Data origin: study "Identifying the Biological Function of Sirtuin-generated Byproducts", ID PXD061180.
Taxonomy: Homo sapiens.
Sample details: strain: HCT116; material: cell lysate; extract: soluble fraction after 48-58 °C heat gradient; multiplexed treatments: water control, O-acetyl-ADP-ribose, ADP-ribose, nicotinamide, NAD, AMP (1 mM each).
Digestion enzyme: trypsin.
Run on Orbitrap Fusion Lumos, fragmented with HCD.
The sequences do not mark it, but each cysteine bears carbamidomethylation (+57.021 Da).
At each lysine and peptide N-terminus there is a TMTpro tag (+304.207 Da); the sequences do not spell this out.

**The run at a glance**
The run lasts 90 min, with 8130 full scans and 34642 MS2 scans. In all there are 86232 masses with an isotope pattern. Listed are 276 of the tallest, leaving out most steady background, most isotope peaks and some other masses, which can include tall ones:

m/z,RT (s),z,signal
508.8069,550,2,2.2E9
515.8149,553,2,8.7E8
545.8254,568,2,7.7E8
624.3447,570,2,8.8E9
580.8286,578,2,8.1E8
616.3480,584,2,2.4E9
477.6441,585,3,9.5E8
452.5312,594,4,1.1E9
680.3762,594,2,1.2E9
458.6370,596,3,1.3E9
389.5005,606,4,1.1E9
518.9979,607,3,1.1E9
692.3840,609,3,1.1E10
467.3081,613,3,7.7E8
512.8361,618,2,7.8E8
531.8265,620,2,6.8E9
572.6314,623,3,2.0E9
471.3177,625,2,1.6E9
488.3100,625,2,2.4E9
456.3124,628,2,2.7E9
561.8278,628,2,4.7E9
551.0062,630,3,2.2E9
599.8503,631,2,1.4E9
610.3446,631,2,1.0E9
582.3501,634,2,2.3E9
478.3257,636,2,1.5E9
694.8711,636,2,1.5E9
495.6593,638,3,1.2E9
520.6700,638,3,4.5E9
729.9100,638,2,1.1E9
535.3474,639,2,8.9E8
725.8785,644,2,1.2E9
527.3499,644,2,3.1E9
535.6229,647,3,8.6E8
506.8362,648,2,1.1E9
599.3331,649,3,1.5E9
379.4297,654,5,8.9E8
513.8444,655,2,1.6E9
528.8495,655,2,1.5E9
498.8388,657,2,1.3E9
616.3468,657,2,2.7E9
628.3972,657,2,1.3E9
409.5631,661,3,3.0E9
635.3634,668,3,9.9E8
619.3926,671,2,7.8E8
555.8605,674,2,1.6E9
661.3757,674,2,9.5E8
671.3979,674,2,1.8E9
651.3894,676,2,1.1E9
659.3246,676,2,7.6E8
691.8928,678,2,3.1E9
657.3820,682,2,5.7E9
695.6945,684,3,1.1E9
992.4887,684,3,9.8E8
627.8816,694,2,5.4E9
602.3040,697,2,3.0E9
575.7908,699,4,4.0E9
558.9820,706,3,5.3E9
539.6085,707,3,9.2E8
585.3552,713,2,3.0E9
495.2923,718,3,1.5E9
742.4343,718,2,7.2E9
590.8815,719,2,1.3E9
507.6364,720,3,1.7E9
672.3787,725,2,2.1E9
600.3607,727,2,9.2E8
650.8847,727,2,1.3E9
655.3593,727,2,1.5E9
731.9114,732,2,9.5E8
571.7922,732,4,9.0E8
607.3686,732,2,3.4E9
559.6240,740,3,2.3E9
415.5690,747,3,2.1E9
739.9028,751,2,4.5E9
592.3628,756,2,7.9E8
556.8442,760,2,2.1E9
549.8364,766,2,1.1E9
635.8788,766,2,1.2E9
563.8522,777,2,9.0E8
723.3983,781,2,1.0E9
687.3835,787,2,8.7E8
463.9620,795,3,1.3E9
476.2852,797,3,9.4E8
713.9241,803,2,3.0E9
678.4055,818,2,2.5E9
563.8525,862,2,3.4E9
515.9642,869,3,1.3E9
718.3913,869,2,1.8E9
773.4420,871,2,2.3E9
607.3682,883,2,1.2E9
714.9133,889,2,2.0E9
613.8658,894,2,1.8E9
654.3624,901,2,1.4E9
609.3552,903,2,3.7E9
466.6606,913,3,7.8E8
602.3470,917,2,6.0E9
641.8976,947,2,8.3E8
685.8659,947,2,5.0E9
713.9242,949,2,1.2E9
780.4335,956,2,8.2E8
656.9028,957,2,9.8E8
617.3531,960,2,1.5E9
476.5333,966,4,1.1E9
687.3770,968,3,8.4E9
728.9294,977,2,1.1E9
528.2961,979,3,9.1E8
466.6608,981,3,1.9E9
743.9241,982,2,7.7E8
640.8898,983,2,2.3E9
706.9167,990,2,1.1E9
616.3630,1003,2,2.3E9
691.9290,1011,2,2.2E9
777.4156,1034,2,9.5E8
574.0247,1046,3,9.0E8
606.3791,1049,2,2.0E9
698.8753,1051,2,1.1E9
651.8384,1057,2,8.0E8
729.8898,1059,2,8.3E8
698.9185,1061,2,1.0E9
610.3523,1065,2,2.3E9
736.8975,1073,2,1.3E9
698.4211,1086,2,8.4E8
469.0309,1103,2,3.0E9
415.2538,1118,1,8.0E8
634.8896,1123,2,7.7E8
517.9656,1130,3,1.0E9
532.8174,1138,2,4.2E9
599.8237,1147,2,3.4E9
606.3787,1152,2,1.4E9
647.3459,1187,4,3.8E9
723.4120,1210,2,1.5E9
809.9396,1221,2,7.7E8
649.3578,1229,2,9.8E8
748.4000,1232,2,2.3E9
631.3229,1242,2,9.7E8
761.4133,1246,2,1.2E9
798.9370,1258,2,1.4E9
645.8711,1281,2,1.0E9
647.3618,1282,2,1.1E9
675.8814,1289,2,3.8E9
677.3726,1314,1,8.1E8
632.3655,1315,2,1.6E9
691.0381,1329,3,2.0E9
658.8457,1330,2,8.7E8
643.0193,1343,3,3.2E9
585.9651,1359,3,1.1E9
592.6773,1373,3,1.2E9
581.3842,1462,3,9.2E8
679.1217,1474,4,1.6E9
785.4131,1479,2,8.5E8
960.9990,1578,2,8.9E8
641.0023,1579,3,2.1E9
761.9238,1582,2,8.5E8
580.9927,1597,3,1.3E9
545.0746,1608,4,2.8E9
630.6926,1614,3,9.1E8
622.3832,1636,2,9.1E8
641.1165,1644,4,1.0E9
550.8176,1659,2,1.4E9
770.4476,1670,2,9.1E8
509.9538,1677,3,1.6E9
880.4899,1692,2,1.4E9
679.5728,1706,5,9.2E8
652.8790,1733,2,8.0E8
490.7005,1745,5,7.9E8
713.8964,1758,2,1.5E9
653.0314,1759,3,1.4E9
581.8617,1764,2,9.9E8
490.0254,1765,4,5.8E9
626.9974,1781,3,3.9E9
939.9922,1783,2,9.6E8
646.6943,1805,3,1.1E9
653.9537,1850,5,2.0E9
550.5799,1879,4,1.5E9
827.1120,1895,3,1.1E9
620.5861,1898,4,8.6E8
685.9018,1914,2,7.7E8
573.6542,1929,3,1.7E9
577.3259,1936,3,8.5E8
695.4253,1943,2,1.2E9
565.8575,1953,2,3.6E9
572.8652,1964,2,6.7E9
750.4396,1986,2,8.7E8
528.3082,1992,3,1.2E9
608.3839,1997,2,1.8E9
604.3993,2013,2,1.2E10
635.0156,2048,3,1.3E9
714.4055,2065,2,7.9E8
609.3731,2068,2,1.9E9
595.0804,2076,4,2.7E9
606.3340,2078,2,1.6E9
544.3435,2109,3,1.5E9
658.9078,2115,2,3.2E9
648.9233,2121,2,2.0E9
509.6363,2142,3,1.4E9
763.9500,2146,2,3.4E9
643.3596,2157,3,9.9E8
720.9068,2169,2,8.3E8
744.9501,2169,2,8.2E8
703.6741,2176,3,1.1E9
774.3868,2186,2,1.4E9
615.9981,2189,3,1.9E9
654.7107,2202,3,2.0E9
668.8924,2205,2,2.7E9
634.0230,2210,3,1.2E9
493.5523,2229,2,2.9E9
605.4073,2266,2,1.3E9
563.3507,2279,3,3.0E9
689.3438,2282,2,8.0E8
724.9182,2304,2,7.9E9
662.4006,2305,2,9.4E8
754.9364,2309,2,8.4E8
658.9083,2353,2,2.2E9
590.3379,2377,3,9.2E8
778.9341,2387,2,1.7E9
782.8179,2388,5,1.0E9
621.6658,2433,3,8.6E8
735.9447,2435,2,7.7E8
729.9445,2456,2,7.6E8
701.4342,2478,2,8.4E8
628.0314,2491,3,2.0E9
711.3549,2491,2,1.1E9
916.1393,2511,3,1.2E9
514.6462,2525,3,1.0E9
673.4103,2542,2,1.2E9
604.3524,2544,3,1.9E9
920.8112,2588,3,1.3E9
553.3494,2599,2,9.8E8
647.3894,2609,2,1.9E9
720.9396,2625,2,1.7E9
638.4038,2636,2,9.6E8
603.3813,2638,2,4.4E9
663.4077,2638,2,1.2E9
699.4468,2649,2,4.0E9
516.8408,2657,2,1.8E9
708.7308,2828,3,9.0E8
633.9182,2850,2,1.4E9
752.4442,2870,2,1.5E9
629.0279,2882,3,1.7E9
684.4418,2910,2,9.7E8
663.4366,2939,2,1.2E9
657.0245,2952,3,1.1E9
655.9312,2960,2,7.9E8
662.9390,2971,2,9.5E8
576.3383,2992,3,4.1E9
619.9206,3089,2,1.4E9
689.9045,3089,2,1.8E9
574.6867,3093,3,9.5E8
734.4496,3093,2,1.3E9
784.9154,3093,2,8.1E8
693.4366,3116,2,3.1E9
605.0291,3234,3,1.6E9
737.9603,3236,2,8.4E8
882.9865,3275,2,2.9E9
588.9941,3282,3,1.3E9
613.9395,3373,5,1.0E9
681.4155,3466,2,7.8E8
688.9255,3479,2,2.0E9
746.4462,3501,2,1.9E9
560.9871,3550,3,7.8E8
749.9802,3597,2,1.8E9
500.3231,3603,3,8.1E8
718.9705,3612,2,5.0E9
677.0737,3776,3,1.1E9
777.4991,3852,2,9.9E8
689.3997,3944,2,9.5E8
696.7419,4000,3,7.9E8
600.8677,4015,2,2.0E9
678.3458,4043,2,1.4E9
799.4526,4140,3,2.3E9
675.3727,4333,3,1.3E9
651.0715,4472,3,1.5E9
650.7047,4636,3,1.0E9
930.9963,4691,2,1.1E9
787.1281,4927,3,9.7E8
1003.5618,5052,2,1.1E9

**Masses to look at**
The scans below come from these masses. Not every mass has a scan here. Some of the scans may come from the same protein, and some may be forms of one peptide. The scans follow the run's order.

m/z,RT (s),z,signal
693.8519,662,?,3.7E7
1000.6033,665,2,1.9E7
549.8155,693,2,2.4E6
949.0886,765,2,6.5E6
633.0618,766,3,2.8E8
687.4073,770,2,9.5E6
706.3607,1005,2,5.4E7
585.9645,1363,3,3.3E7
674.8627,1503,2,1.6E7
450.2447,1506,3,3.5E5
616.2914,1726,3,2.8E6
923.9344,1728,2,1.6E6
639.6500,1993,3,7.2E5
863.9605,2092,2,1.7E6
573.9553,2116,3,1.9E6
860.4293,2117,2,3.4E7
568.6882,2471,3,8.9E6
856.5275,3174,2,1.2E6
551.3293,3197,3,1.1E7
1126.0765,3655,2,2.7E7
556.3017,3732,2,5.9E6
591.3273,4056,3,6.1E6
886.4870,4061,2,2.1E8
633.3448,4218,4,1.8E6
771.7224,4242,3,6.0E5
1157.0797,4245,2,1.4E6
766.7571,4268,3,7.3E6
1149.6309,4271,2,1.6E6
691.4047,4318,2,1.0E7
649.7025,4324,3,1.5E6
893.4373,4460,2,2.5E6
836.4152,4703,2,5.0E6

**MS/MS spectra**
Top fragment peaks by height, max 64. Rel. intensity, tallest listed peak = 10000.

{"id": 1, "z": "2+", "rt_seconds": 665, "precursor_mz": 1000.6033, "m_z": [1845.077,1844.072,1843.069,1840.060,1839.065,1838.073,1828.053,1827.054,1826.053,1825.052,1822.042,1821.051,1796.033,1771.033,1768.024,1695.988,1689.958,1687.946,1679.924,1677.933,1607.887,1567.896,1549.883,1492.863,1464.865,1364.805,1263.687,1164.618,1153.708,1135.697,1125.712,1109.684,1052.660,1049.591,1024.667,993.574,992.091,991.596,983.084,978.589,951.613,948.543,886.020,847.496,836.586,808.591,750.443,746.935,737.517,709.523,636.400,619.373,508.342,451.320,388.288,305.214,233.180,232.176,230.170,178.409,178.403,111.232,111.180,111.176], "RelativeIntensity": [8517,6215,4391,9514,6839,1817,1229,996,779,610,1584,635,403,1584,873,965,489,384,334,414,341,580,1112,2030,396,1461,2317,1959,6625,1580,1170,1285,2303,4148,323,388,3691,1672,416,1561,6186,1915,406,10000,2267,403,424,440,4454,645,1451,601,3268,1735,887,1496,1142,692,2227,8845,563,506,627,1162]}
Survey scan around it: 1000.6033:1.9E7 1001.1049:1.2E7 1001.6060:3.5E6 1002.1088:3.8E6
Peaks accounted for:
mz,ion
451.320,y1
508.342,y2
636.400,y3
750.443,y4
847.496,y5
948.543,y6
1049.591,y7
1164.618,y8
1263.687,y9
737.517,b1
836.586,b2
951.613,b3
1052.660,b4
1153.708,b5
1364.805,b7
1492.863,b8
746.935,b8++
1549.883,b9
619.373,y3-NH3
1135.697,b5-H2O
709.523,a1
808.591,a2
1024.667,a4
1125.712,a5
1464.865,a8
991.596,parent-H2O++
992.091,parent-NH3++
305.214,whole tag
Assignment: KVDTTPNQGK [99%]
Protein: Ribosome-binding protein 1 (RRBP1, Q9P2E9)

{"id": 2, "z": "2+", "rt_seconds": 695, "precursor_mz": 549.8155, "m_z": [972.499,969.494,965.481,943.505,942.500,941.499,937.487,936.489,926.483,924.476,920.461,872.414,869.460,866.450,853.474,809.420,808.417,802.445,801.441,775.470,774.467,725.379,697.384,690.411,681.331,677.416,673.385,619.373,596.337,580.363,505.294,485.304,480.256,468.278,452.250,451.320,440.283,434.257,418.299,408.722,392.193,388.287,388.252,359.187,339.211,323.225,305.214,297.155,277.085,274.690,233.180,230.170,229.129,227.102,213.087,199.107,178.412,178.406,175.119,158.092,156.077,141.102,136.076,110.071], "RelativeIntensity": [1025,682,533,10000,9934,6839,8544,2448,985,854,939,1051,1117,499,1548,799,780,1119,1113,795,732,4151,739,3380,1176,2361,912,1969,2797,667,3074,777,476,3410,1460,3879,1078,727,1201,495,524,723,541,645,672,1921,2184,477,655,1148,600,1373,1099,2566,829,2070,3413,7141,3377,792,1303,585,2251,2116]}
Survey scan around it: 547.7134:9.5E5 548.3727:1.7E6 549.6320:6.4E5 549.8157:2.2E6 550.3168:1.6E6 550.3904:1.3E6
Peaks accounted for:
mz,ion
175.119,y1
480.256,y4
681.331,y6
418.299,b1
619.373,b3
690.411,b4
853.474,b5
158.092,y1-NH3
229.129,y2-NH3
392.193,y3-NH3
673.385,b4-NH3
136.076,immonium Y
305.214,whole tag
Assignment: LSNAYAR [85%] or something else [15%]
Protein: Chloride intracellular channel protein 1 (CLIC1, O00299) (or a close relative)

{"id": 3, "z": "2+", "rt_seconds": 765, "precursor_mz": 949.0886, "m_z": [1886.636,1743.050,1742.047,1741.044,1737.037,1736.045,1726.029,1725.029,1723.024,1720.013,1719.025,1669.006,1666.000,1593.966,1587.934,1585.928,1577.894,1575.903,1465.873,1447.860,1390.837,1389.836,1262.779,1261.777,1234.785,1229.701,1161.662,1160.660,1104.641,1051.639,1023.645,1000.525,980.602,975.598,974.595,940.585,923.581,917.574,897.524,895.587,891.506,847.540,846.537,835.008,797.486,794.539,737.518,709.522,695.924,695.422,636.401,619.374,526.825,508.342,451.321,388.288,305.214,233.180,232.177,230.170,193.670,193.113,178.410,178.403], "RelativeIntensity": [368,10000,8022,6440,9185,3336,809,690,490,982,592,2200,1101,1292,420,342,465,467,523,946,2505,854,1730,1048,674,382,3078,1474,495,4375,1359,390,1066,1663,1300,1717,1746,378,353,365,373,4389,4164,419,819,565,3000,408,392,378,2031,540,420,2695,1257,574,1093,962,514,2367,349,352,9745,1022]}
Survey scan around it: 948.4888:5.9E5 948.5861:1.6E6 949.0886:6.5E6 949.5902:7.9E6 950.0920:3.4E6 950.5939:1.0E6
Peaks accounted for:
mz,ion
451.321,y1
508.342,y2
636.401,y3
846.537,y5
917.574,y6
974.595,y7
1160.660,y9
737.518,b1
794.539,b2
923.581,b3
980.602,b4
1051.639,b5
1261.777,b7
1389.836,b8
695.422,b8++
619.374,y3-NH3
709.522,a1
895.587,a3
1023.645,a5
305.214,whole tag
695.924,b8++ M+1
847.540,y5 M+1
Assignment: KGEGAPIQGK [99%]
Protein: Ribosome-binding protein 1 (RRBP1, Q9P2E9)

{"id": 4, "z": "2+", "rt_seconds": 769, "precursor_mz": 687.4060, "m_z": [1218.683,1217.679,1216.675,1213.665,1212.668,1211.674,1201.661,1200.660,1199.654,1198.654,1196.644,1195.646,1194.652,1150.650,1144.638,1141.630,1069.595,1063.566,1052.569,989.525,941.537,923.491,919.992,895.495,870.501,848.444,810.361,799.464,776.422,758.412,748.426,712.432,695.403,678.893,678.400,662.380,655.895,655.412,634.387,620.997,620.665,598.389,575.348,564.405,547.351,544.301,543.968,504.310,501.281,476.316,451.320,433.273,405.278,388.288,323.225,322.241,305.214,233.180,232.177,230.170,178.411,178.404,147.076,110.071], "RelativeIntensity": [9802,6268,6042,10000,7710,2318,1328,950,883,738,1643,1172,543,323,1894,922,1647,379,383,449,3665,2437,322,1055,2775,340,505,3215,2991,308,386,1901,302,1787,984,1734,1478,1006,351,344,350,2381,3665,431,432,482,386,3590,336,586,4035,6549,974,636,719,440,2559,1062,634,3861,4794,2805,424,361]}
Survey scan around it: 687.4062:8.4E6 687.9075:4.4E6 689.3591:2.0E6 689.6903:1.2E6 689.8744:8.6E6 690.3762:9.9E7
Peaks accounted for:
mz,ion
451.320,y1
598.389,y2
712.432,y3
799.464,y4
870.501,y5
941.537,y6
433.273,b1
504.310,b2
575.348,b3
662.380,b4
776.422,b5
923.491,b6
695.403,y3-NH3
758.412,b5-H2O
405.278,a1
476.316,a2
547.351,a3
634.387,a4
748.426,a5
895.495,a6
678.400,parent-H2O++
678.893,parent-NH3++
305.214,whole tag
Assignment: QAASNFK [99%]
Protein: Casein kinase II subunit beta (CSNK2B, P67870)

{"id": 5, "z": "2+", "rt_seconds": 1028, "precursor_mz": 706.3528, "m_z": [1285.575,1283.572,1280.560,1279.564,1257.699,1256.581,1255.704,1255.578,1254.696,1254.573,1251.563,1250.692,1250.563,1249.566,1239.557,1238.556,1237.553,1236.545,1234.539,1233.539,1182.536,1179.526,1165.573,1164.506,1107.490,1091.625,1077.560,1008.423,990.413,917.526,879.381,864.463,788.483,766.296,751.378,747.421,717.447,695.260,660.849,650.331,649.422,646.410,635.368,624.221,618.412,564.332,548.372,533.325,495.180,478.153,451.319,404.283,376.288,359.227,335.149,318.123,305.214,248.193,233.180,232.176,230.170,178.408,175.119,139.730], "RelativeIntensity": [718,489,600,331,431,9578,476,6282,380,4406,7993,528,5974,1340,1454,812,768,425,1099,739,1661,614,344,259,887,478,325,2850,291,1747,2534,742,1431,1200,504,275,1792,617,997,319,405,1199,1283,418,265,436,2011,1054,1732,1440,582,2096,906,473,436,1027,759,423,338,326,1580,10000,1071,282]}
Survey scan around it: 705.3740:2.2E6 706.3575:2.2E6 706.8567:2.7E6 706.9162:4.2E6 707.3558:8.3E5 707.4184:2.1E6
Peaks accounted for:
mz,ion
175.119,y1
335.149,y2
495.180,y3
624.221,y4
695.260,y5
766.296,y6
879.381,y7
1008.423,y8
404.283,b1
533.325,b2
646.410,b3
717.447,b4
788.483,b5
917.526,b6
1077.560,b7
318.123,y2-NH3
478.153,y3-NH3
990.413,y8-H2O
376.288,a1
618.412,a3
305.214,whole tag
Assignment: VELAAECCR [99%]
Protein: Rho guanine nucleotide exchange factor 1 (ARHGEF1, Q92888)

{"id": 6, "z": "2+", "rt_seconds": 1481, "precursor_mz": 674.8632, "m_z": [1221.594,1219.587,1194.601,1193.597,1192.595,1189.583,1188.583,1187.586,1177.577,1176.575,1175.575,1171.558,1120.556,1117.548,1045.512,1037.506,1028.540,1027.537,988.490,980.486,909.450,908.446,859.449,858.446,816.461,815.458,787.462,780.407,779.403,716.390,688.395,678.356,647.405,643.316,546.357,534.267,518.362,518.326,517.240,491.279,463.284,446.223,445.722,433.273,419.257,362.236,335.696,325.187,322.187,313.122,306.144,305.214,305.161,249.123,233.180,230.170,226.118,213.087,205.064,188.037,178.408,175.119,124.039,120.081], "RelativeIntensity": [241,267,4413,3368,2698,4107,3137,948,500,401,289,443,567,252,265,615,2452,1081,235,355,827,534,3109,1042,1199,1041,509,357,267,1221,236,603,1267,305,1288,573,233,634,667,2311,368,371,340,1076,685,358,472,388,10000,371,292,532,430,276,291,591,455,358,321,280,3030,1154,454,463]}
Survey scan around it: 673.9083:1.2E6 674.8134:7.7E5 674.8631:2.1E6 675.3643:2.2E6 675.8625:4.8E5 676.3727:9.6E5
Peaks accounted for:
mz,ion
175.119,y1
322.187,y2
534.267,y4
858.446,y7
362.236,b1
491.279,b2
716.390,b4
815.458,b5
1027.537,b7
305.161,y2-NH3
517.240,y4-NH3
463.284,a2
688.395,a4
787.462,a5
325.187,int(PQV)
120.081,immonium F
305.214,whole tag
Assignment: GEPQVPDFR [99%]
Protein: Rho guanine nucleotide exchange factor 1 (ARHGEF1, Q92888)

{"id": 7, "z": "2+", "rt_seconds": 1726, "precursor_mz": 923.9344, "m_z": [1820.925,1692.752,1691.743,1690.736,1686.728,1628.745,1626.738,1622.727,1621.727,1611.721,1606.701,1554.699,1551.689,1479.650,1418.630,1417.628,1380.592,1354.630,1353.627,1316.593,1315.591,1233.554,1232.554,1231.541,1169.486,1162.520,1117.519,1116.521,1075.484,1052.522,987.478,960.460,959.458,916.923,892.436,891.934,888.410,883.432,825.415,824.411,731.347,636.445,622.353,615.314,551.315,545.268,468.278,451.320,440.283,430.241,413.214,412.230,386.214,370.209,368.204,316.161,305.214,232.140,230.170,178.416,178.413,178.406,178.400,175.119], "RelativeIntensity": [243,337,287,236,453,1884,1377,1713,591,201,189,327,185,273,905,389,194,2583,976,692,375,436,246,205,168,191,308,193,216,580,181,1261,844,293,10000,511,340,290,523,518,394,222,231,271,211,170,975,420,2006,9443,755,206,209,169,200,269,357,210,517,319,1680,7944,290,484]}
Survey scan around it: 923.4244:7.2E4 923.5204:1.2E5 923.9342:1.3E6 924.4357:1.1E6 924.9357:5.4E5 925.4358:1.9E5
Peaks accounted for:
mz,ion
175.119,y1
232.140,y2
430.241,y4
545.268,y5
731.347,y6
959.458,y8
1232.554,y11
468.278,b1
615.314,b2
888.410,b5
987.478,b6
1116.521,b7
1417.628,b9
316.161,y3-NH3
412.230,y4-H2O
413.214,y4-NH3
1315.591,y12-CH4SO
551.315,b2-CH4SO
622.353,b3-CH4SO
824.411,b5-CH4SO
1052.522,b7-CH4SO
1353.627,b9-CH4SO
440.283,a1
891.934,parent-CH4SO++
305.214,whole tag
825.415,b5-CH4SO M+1
Assignment: YM[Oxidation]ASDVEWDPTGR [99%]
Protein: Eukaryotic translation initiation factor 3 subunit B (EIF3B, P55884)

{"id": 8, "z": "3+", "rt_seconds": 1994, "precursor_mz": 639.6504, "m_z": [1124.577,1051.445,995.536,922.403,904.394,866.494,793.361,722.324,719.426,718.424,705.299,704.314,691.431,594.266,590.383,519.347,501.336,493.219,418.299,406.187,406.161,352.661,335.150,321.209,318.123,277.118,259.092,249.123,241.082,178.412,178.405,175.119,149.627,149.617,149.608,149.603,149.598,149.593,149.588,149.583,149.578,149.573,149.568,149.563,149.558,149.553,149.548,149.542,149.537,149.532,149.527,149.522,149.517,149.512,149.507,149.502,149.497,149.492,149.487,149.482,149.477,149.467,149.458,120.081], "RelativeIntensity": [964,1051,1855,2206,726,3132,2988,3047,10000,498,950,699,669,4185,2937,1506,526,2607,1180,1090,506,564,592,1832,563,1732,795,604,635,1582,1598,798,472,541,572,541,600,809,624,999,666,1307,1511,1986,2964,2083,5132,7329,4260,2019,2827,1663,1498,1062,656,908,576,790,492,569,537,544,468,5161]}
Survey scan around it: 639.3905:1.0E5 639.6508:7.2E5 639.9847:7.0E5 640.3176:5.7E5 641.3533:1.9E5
Peaks accounted for:
mz,ion
175.119,y1
335.150,y2
406.187,y3
493.219,y4
594.266,y5
722.324,y6
793.361,y7
922.403,y8
1051.445,y9
418.299,b1
519.347,b2
590.383,b3
719.426,b4
866.494,b5
995.536,b6
1124.577,b7
318.123,y2-NH3
704.314,y6-H2O
705.299,y6-NH3
352.661,y6-H2O++
904.394,y8-H2O
501.336,b2-H2O
691.431,a4
241.082,int(EE-H2O)
249.123,int(EF-CO)
259.092,int(EE)
277.118,int(EF)
406.161,int(EFE)
120.081,immonium F
Assignment: LTAEFEEAQTSACR [99%]
Protein: Ribosome-binding protein 1 (RRBP1, Q9P2E9)

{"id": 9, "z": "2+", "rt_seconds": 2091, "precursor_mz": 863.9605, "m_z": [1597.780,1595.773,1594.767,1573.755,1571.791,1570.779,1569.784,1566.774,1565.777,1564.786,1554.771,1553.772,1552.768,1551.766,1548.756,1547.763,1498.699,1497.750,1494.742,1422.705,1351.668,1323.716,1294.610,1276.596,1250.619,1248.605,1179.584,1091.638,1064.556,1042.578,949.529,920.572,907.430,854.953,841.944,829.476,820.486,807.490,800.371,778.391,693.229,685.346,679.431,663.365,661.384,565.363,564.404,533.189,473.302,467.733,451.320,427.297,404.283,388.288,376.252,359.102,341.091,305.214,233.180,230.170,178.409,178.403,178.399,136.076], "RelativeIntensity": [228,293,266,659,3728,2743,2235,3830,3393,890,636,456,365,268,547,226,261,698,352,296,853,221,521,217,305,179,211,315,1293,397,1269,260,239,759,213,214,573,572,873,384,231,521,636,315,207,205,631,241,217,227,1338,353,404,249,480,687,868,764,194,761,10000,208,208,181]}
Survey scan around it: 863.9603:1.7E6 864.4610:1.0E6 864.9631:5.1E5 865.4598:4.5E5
Peaks accounted for: none
Assignment: unknown

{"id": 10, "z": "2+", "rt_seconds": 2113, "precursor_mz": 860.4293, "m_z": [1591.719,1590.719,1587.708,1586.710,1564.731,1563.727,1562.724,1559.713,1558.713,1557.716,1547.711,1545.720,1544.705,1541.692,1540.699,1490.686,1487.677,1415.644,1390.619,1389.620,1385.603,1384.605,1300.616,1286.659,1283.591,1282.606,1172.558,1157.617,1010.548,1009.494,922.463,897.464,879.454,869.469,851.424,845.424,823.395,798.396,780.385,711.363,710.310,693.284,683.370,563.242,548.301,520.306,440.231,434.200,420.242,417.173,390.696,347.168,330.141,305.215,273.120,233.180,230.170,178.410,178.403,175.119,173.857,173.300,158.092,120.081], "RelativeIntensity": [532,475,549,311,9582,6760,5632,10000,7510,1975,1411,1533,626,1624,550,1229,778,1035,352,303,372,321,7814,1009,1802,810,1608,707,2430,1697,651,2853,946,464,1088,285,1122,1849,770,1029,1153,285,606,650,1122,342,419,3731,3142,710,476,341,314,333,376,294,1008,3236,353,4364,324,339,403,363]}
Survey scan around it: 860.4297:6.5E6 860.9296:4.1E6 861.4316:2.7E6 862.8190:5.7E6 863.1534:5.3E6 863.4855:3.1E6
Peaks accounted for:
mz,ion
175.119,y1
347.168,y3
434.200,y4
563.242,y5
710.310,y6
823.395,y7
922.463,y8
1009.494,y9
1172.558,y10
1300.616,y11
420.242,b1
548.301,b2
711.363,b3
798.396,b4
897.464,b5
1010.548,b6
1157.617,b7
1286.659,b8
158.092,y1-NH3
273.120,y2-NH3
330.141,y3-NH3
417.173,y4-NH3
693.284,y6-NH3
1282.606,y11-H2O
1283.591,y11-NH3
780.385,b4-H2O
879.454,b5-H2O
520.306,a2
683.370,a3
869.469,a5
851.424,parent-H2O++
120.081,immonium F
305.215,whole tag
Assignment: DQYSVIFESGDR [99%]
Protein: Eukaryotic translation initiation factor 3 subunit B (EIF3B, P55884)

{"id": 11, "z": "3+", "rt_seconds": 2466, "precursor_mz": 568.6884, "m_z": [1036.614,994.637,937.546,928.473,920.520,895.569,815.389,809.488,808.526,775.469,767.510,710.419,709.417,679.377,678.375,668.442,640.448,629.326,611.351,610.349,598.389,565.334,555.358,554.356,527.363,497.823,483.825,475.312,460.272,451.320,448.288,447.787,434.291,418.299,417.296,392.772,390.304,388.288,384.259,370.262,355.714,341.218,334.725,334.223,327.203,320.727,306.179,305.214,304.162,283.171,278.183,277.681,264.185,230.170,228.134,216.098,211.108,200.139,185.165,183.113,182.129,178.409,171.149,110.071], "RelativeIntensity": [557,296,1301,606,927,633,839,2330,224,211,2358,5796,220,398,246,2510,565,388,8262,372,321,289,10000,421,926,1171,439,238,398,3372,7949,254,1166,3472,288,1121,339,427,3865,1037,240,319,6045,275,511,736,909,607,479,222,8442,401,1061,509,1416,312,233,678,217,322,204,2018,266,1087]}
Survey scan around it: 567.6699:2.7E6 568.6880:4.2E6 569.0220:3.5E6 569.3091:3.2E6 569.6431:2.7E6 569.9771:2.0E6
Peaks accounted for:
mz,ion
451.320,y1
611.351,y2
306.179,y2++
710.419,y3
355.714,y3++
809.488,y4
937.546,y5
1036.614,y6
418.299,b1
555.358,b2
278.183,b2++
668.442,b3
334.725,b3++
767.510,b4
384.259,b4++
895.569,b5
448.288,b5++
994.637,b6
497.823,b6++
434.291,y1-NH3
920.520,y5-NH3
390.304,a1
527.363,a2
640.448,a3
200.139,int(VQ-CO)
228.134,int(VQ)
327.203,int(VQV)
341.218,int(IVQ)
110.071,immonium H
305.214,whole tag
Assignment: LHIVQVVCK [99%]
Protein: Chloride intracellular channel protein 1 (CLIC1, O00299)

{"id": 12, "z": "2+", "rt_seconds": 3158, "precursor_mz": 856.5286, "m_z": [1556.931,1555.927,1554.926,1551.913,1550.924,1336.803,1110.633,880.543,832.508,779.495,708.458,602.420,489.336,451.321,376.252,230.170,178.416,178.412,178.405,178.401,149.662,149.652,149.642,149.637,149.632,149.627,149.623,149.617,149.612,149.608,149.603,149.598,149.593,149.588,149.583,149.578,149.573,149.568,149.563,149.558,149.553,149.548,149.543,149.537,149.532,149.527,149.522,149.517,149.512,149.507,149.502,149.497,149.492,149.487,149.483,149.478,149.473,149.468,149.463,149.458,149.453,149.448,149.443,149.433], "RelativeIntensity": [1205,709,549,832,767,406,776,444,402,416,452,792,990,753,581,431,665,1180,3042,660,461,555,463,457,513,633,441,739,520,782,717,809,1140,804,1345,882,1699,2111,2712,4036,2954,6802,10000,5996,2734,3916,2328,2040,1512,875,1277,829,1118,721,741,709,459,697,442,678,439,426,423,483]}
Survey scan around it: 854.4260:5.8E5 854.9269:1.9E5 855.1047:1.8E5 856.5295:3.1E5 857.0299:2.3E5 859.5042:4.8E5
Peaks accounted for:
mz,ion
451.321,y1
708.458,y4
779.495,y5
880.543,y6
1110.633,y8
1336.803,y10
376.252,b1
489.336,b2
602.420,b3
832.508,b5
Assignment: ALITETAGSLK [85%] or something else [15%]
Protein: Rho guanine nucleotide exchange factor 1 (ARHGEF1, Q92888)

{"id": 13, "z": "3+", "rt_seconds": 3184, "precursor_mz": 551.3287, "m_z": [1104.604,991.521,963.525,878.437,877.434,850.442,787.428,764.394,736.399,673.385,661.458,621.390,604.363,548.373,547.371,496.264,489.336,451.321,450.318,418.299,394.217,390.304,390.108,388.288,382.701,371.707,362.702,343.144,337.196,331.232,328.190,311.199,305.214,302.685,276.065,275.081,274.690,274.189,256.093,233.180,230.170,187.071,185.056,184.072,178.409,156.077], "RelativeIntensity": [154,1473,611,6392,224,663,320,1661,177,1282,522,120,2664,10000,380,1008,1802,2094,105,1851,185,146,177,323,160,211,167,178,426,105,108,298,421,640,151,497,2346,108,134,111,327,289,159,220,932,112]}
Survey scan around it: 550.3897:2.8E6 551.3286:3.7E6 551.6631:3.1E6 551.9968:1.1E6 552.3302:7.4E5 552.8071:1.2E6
Peaks accounted for:
mz,ion
451.321,y1
548.373,y2
274.690,y2++
661.458,y3
331.232,y3++
418.299,b1
489.336,b2
604.363,b3
764.394,b4
878.437,b5
991.521,b6
1104.604,b7
390.304,a1
736.399,a4
850.442,a5
963.525,a6
187.071,int(AD)
275.081,int(CN)
276.065,int(DC)
390.108,int(DCN)
305.214,whole tag
Assignment: LADCNLLPK [99%]
Protein: Chloride intracellular channel protein 1 (CLIC1, O00299) (or a close relative)

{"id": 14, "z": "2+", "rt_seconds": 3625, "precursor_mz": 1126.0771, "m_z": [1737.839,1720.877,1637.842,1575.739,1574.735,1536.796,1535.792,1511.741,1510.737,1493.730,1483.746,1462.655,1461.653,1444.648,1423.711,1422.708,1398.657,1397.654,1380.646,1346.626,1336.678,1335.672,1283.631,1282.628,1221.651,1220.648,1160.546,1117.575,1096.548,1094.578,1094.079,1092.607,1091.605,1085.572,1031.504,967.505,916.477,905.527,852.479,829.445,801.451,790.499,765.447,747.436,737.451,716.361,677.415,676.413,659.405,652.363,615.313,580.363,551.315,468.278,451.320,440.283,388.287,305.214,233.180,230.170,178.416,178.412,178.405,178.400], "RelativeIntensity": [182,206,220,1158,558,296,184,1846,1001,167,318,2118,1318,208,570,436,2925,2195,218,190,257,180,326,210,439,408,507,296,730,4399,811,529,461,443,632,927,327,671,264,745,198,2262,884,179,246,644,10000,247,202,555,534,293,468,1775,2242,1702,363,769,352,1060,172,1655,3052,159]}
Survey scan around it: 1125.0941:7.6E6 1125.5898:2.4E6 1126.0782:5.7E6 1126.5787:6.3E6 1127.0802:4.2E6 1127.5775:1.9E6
Peaks accounted for:
mz,ion
451.320,y1
580.363,y2
677.415,y3
790.499,y4
905.527,y5
1091.605,y6
1220.648,y7
1335.672,y8
1422.708,y9
1535.792,y10
468.278,b1
615.313,b2
716.361,b3
829.445,b4
916.477,b5
1031.504,b6
1160.546,b7
1346.626,b8
1461.653,b9
1574.735,b10
659.405,y3-H2O
551.315,b2-CH4SO
652.363,b3-CH4SO
765.447,b4-CH4SO
852.479,b5-CH4SO
967.505,b6-CH4SO
1096.548,b7-CH4SO
1282.628,b8-CH4SO
1397.654,b9-CH4SO
1510.737,b10-CH4SO
440.283,a1
801.451,a4
1094.079,parent-CH4SO++
305.214,whole tag
1092.607,y6 M+1
1221.651,y7 M+1
1283.631,b8-CH4SO M+1
1336.678,y8 M+1
1398.657,b9-CH4SO M+1
1423.711,y9 M+1
1462.655,b9 M+1
1536.796,y10 M+1
Assignment: YM[Oxidation]TISDEWDIPEK [99%]
Protein: Eukaryotic translation initiation factor 3 subunit B (EIF3B, P55884)

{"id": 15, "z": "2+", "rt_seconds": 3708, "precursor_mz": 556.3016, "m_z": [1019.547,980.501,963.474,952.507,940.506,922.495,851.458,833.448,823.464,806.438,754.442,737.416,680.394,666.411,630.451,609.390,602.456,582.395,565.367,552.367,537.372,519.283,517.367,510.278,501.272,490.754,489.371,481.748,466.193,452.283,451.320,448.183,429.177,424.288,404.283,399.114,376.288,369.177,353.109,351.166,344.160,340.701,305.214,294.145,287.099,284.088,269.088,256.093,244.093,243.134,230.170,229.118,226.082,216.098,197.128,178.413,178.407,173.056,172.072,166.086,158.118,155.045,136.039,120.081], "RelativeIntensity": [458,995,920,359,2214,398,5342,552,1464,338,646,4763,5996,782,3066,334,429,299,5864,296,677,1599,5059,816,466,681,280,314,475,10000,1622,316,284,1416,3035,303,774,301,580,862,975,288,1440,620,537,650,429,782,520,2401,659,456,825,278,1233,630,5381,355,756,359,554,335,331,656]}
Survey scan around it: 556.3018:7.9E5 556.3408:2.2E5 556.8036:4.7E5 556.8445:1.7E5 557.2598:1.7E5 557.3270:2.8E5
Peaks accounted for:
mz,ion
452.283,b1
565.367,b2
680.394,b3
737.416,b4
851.458,b5
980.501,b6
243.134,y2-H2O
833.448,b5-H2O
963.474,b6-NH3
424.288,a1
537.372,a2
823.464,a5
952.507,a6
172.072,int(GN)
173.056,int(DG)
216.098,int(NE-CO)
226.082,int(NE-H2O)
229.118,int(LD)
244.093,int(NE)
287.099,int(DGN)
120.081,immonium F
305.214,whole tag
Assignment: FLDGNEL [95%]
Protein: Chloride intracellular channel protein 1 (CLIC1, O00299)

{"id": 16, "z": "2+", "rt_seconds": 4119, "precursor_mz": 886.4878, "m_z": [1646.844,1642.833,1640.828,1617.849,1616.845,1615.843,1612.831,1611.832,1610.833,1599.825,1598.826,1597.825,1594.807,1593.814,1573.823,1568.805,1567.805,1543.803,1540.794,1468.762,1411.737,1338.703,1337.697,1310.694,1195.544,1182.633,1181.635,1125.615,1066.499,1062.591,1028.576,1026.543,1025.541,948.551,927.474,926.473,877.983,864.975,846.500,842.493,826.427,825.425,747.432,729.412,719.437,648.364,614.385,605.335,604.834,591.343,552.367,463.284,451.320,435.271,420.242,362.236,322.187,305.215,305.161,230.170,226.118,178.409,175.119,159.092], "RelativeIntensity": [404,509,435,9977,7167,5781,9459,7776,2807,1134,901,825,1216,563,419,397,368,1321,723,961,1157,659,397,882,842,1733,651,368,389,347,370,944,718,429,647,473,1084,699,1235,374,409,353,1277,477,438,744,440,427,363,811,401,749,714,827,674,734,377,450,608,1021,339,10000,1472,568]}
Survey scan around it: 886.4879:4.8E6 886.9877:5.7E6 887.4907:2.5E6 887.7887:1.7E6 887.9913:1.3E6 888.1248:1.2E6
Peaks accounted for:
mz,ion
175.119,y1
322.187,y2
435.271,y3
825.425,y6
926.473,y7
1025.541,y8
1181.635,y10
362.236,b1
463.284,b2
591.343,b3
648.364,b4
747.432,b5
846.500,b6
1337.697,b10
305.161,y2-NH3
719.437,a5
305.215,whole tag
Assignment: GTQGVVTNFEIFR [90%]
Protein: Eukaryotic translation initiation factor 3 subunit B (EIF3B, P55884)

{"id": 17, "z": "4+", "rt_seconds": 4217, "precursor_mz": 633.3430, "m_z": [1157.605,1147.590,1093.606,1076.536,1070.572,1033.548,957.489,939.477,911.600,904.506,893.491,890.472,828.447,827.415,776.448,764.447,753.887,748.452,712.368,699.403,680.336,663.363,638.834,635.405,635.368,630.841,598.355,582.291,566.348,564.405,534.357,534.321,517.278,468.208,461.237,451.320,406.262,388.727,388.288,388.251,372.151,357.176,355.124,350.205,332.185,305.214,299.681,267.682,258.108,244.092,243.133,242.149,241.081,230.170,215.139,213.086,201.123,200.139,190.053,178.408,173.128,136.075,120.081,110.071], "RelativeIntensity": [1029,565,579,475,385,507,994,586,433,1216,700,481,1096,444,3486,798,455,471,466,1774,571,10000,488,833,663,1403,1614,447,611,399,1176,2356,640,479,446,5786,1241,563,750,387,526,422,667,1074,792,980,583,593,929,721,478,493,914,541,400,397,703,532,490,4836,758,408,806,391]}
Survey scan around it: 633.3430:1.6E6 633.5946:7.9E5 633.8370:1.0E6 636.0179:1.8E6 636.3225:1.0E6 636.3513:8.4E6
Peaks accounted for:
mz,ion
451.320,y1
598.355,y2
299.681,y2++
699.403,y3
350.205,y3++
828.447,y4
957.489,y5
1070.572,y6
1157.605,y7
406.262,b1
534.321,b2
663.363,b3
776.448,b4
904.506,b5
1033.548,b6
1147.590,b7
534.357,y2-CH4SO
267.682,y2-CH4SO++
635.405,y3-CH4SO
764.447,y4-CH4SO
893.491,y5-CH4SO
939.477,y5-H2O
1093.606,y7-CH4SO
635.368,a3
748.452,a4
173.128,int(LS-CO)
201.123,int(LS)
215.139,int(EI-CO)
242.149,int(IQ)
243.133,int(EI)
244.092,int(EN)
258.108,int(QE)
357.176,int(ENL)
372.151,int(QEN)
305.214,whole tag
Assignment: TQEIQENLLSLEETM[Oxidation]K [99%]
Protein: Rho guanine nucleotide exchange factor 1 (ARHGEF1, Q92888)

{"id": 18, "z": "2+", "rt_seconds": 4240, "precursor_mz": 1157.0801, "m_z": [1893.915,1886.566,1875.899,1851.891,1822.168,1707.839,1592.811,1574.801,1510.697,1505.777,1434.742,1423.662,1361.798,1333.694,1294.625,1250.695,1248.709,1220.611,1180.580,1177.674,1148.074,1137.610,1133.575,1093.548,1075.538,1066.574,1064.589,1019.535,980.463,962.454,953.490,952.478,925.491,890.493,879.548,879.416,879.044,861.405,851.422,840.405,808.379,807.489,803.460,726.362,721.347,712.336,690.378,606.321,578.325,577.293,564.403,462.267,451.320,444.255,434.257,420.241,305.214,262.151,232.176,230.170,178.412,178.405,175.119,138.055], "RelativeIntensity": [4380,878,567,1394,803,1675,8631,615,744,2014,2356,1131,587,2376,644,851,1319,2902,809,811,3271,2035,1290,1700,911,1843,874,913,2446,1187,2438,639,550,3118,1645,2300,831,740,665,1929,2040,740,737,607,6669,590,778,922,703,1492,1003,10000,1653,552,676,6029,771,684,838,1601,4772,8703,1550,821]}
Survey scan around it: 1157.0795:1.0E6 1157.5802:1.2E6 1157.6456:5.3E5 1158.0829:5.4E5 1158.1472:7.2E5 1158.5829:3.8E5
Peaks accounted for:
mz,ion
175.119,y1
262.151,y2
462.267,y4
577.293,y5
690.378,y6
803.460,y7
890.493,y8
1019.535,y9
1133.575,y10
1220.611,y11
1333.694,y12
1434.742,y13
1505.777,y14
1592.811,y15
1707.839,y16
1893.915,y17
420.241,b1
606.321,b2
721.347,b3
808.379,b4
879.416,b5
980.463,b6
1093.548,b7
1180.580,b8
1294.625,b9
1423.662,b10
1510.697,b11
1851.891,b14
444.255,y4-H2O
1574.801,y15-H2O
1875.899,y17-H2O
861.405,b5-H2O
962.454,b6-H2O
1075.538,b7-H2O
578.325,a2
851.422,a5
1148.074,parent-H2O++
305.214,whole tag
Assignment: DWDSATLSNESLLDTVSR [99%]
Protein: Probable E3 ubiquitin-protein ligase HERC1 (HERC1, Q15751)

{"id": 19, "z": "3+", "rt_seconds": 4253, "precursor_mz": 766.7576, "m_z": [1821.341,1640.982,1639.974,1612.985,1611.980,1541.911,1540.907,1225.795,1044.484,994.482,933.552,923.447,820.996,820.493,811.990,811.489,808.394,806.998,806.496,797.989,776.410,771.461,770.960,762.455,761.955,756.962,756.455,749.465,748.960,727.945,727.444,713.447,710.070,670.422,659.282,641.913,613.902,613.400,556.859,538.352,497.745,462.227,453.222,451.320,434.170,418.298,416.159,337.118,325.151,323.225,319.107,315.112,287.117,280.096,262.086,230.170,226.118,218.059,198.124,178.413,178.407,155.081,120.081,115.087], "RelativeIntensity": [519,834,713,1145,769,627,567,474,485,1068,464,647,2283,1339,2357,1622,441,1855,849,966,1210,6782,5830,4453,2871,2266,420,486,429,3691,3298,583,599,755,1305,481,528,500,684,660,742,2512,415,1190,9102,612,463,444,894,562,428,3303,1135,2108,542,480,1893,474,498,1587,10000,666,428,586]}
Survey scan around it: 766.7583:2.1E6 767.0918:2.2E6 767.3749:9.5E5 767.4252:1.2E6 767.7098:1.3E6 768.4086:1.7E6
Peaks accounted for:
mz,ion
280.096,y2
337.118,y3
434.170,y4
659.282,y6
418.298,b1
556.859,b7++
1225.795,b8
613.400,b8++
641.913,b9++
670.422,b10++
727.444,b11++
1540.907,b12
770.960,b12++
1639.974,b13
820.493,b13++
262.086,y2-H2O
319.107,y3-H2O
416.159,y4-H2O
761.955,b12-H2O++
811.489,b13-H2O++
1611.980,a13
155.081,int(PG)
198.124,int(PQ-CO)
218.059,int(GC)
226.118,int(PQ)
315.112,int(PGC)
613.902,b8++ M+1
727.945,b11++ M+1
762.455,b12-H2O++ M+1
771.461,b12++ M+1
811.990,b13-H2O++ M+1
820.996,b13++ M+1
1541.911,b12 M+1
1612.985,a13 M+1
1640.982,b13 M+1
Assignment: LRPLLSQLGGNSVPQPGCT [99%]
Protein: Rho guanine nucleotide exchange factor 1 (ARHGEF1, Q92888)

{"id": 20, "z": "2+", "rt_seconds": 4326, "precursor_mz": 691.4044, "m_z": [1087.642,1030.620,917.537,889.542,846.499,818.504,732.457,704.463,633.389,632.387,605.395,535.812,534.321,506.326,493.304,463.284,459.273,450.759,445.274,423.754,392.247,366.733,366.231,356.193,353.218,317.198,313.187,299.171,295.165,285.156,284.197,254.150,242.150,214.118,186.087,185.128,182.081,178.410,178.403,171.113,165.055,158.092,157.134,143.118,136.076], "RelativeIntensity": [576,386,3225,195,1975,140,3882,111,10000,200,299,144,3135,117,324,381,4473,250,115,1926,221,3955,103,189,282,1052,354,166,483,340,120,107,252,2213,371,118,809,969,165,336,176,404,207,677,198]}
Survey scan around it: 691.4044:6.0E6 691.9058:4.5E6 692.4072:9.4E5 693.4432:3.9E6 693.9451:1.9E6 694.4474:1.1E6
Peaks accounted for:
mz,ion
182.081,y1
295.165,y2
392.247,b1
463.284,b2
534.321,b3
633.389,b4
732.457,b5
846.499,b6
917.537,b7
1030.620,b8
1087.642,b9
445.274,b2-H2O
506.326,a3
605.395,a4
704.463,a5
818.504,a6
889.542,a7
143.118,int(AV-CO)
157.134,int(AI-CO)
158.092,int(NA-CO)
171.113,int(AV)
185.128,int(AI)
186.087,int(NA)
214.118,int(VN)
242.150,int(AAV)
284.197,int(IGL)
285.156,int(VNA)
299.171,int(NAI)
313.187,int(VVN)
356.193,int(NAIG)
136.076,immonium Y
Assignment: SAAVVNAIGLY [99%]
Protein: Rho guanine nucleotide exchange factor 1 (ARHGEF1, Q92888)

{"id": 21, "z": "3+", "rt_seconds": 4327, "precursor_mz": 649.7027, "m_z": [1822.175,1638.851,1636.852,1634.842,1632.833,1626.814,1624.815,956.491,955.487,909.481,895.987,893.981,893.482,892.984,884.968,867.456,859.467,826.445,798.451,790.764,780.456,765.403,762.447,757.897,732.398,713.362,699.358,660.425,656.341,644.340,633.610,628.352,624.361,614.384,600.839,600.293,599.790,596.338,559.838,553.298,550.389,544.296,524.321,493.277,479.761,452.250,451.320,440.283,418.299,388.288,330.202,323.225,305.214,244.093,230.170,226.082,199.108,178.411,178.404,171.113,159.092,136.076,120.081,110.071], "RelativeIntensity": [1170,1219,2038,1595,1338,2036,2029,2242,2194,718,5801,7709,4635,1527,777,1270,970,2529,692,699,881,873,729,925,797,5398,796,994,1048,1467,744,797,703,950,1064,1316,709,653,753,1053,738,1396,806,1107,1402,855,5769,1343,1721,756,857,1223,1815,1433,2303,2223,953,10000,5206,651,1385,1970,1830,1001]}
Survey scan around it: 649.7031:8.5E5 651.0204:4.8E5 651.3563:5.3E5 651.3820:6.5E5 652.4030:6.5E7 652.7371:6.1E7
Peaks accounted for:
mz,ion
451.320,y1
550.389,y2
479.761,y5++
644.340,y8++
765.403,y10++
418.299,b1
660.425,b3
305.214,whole tag
Assignment: LLESLEEQEVK + a sodium ion in place of a proton (+21.982 Da) (site open) [35%] or something else [65%]
Protein: Ankyrin repeat domain-containing protein 46 (ANKRD46, Q86W74), if the peptide is right

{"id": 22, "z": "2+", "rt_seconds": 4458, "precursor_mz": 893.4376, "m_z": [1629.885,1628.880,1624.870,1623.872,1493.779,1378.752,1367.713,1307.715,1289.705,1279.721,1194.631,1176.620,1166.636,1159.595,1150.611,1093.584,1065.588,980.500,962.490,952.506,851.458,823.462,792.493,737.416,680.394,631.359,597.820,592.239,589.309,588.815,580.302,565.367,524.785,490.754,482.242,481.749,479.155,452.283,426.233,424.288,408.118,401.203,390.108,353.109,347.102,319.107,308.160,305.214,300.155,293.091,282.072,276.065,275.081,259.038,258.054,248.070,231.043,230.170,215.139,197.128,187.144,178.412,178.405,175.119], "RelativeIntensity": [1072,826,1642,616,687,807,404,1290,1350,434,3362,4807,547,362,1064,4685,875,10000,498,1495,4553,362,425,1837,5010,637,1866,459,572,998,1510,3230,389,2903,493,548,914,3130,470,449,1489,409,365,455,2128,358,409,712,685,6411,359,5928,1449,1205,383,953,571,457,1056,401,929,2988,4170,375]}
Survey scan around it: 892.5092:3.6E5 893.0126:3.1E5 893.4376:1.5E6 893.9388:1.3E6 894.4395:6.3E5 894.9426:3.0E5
Against scan 15, this peptide measures about 674.27 Da heavier. The peaks in common include scan 15's b1, b2, b3, b4, b5 and b6.
Peaks accounted for:
mz,ion
293.091,y2
408.118,y3
479.155,y4
592.239,y5
452.283,b1
565.367,b2
680.394,b3
737.416,b4
851.458,b5
980.500,b6
1093.584,b7
1194.631,b8
1307.715,b9
1378.752,b10
1493.779,b11
275.081,y2-H2O
276.065,y2-NH3
390.108,y3-H2O
962.490,b6-H2O
1176.620,b8-H2O
1289.705,b9-H2O
424.288,a1
823.462,a5
952.506,a6
1065.588,a7
1166.636,a8
1279.721,a9
187.144,int(LT-CO)
197.128,int(LT-H2O)
215.139,int(LT)
300.155,int(LAD)
347.102,int(ADC)
401.203,int(TLAD)
305.214,whole tag
Assignment: FLDGNELTLADCN [99%]
Protein: Chloride intracellular channel protein 1 (CLIC1, O00299)

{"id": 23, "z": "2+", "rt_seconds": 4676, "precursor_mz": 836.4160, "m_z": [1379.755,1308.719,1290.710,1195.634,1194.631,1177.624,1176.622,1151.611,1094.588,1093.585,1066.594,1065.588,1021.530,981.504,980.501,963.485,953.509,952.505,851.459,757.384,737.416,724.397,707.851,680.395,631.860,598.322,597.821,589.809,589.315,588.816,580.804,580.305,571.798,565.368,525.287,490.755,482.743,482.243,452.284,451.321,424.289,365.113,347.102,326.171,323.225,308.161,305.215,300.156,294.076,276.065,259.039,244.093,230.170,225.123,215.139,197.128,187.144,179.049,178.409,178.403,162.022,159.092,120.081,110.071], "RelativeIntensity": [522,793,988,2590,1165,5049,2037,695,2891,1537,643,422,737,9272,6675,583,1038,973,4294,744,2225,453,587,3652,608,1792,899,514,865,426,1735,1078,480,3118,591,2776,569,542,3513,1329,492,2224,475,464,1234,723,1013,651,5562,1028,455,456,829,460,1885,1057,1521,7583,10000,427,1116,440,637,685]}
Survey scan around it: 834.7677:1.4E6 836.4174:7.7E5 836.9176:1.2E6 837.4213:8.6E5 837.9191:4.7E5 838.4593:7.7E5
Compared with scan 22, this peptide measures about 114.04 Da lighter. The peaks in common include that scan's b1, b2, b3, b4, b5, b6, b7 and b8. Moved by the same mass: that scan's y2 to 179.049 (y1 here), y3 to 294.076 (y2 here), y4 to 365.113 (y3 here).
Peaks accounted for:
mz,ion
179.049,y1
294.076,y2
365.113,y3
452.284,b1
565.368,b2
680.395,b3
737.416,b4
851.459,b5
980.501,b6
1093.585,b7
1194.631,b8
276.065,y2-H2O
347.102,y3-H2O
1176.622,b8-H2O
424.289,a1
952.505,a6
1065.588,a7
187.144,int(LT-CO)
197.128,int(LT-H2O)
215.139,int(LT)
244.093,int(NE)
300.156,int(LAD)
120.081,immonium F
305.215,whole tag
953.509,a6 M+1
Assignment: FLDGNELTLADC [99%]
Protein: Chloride intracellular channel protein 1 (CLIC1, O00299)

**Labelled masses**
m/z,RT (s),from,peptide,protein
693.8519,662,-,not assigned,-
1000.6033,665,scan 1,KVDTTPNQGK,RRBP1
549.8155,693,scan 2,LSNAYAR,CLIC1 (or a close relative)
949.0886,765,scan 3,KGEGAPIQGK,RRBP1
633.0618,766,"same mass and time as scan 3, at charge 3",KGEGAPIQGK,RRBP1
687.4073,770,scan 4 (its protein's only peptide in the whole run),QAASNFK,CSNK2B (rests on one peptide)
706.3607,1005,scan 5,VELAAECCR,ARHGEF1
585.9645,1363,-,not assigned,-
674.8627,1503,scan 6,GEPQVPDFR,ARHGEF1
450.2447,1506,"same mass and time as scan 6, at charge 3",GEPQVPDFR,ARHGEF1
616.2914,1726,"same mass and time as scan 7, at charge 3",YM[Oxidation]ASDVEWDPTGR,EIF3B
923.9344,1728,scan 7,YM[Oxidation]ASDVEWDPTGR,EIF3B
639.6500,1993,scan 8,LTAEFEEAQTSACR,RRBP1
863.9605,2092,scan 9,not assigned,-
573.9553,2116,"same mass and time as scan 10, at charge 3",DQYSVIFESGDR,EIF3B
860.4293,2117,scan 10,DQYSVIFESGDR,EIF3B
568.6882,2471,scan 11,LHIVQVVCK,CLIC1
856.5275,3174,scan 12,ALITETAGSLK,ARHGEF1
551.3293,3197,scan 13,LADCNLLPK,CLIC1 (or a close relative)
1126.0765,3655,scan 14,YM[Oxidation]TISDEWDIPEK,EIF3B
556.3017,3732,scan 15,FLDGNEL,CLIC1
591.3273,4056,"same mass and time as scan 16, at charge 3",GTQGVVTNFEIFR,EIF3B
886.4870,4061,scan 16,GTQGVVTNFEIFR,EIF3B
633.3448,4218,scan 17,TQEIQENLLSLEETM[Oxidation]K,ARHGEF1
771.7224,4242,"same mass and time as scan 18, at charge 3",DWDSATLSNESLLDTVSR,HERC1
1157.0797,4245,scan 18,DWDSATLSNESLLDTVSR,HERC1
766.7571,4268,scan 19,LRPLLSQLGGNSVPQPGCT,ARHGEF1
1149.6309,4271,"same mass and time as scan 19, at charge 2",LRPLLSQLGGNSVPQPGCT,ARHGEF1
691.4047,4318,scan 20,SAAVVNAIGLY,ARHGEF1
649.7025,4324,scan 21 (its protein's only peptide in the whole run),LLESLEEQEVK + a sodium ion in place of a proton (+21.982 Da) (site open) (only a guess),"ANKRD46, if the peptide is right (rests on one peptide)"
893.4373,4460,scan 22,FLDGNELTLADCN,CLIC1
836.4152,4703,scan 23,FLDGNELTLADC,CLIC1

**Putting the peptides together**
- Scans 1, 3 and 8: 3 peptides of Ribosome-binding protein 1 (RRBP1, Q9P2E9). These scans cover residues 271-280, 539-548 and 1311-1324 of its 1410 residues.
- Scans 2, 11, 13, 15, 22 and 23: 6 peptides of Chloride intracellular channel protein 1 (CLIC1, O00299). These scans cover residues 167-192 and 210-216 of its 241 residues. 2 of the peptides could also come from a close relative.
- Scans 5, 6, 12, 17, 19 and 20: 6 peptides of Rho guanine nucleotide exchange factor 1 (ARHGEF1, Q92888). These scans cover residues 215-225, 277-285, 588-596, 753-763, 867-882 and 894-912 of its 912 residues.
- Scans 7, 10, 14 and 16: 4 peptides of Eukaryotic translation initiation factor 3 subunit B (EIF3B, P55884). These scans cover residues 272-284, 304-315, 536-548 and 652-664 of its 814 residues.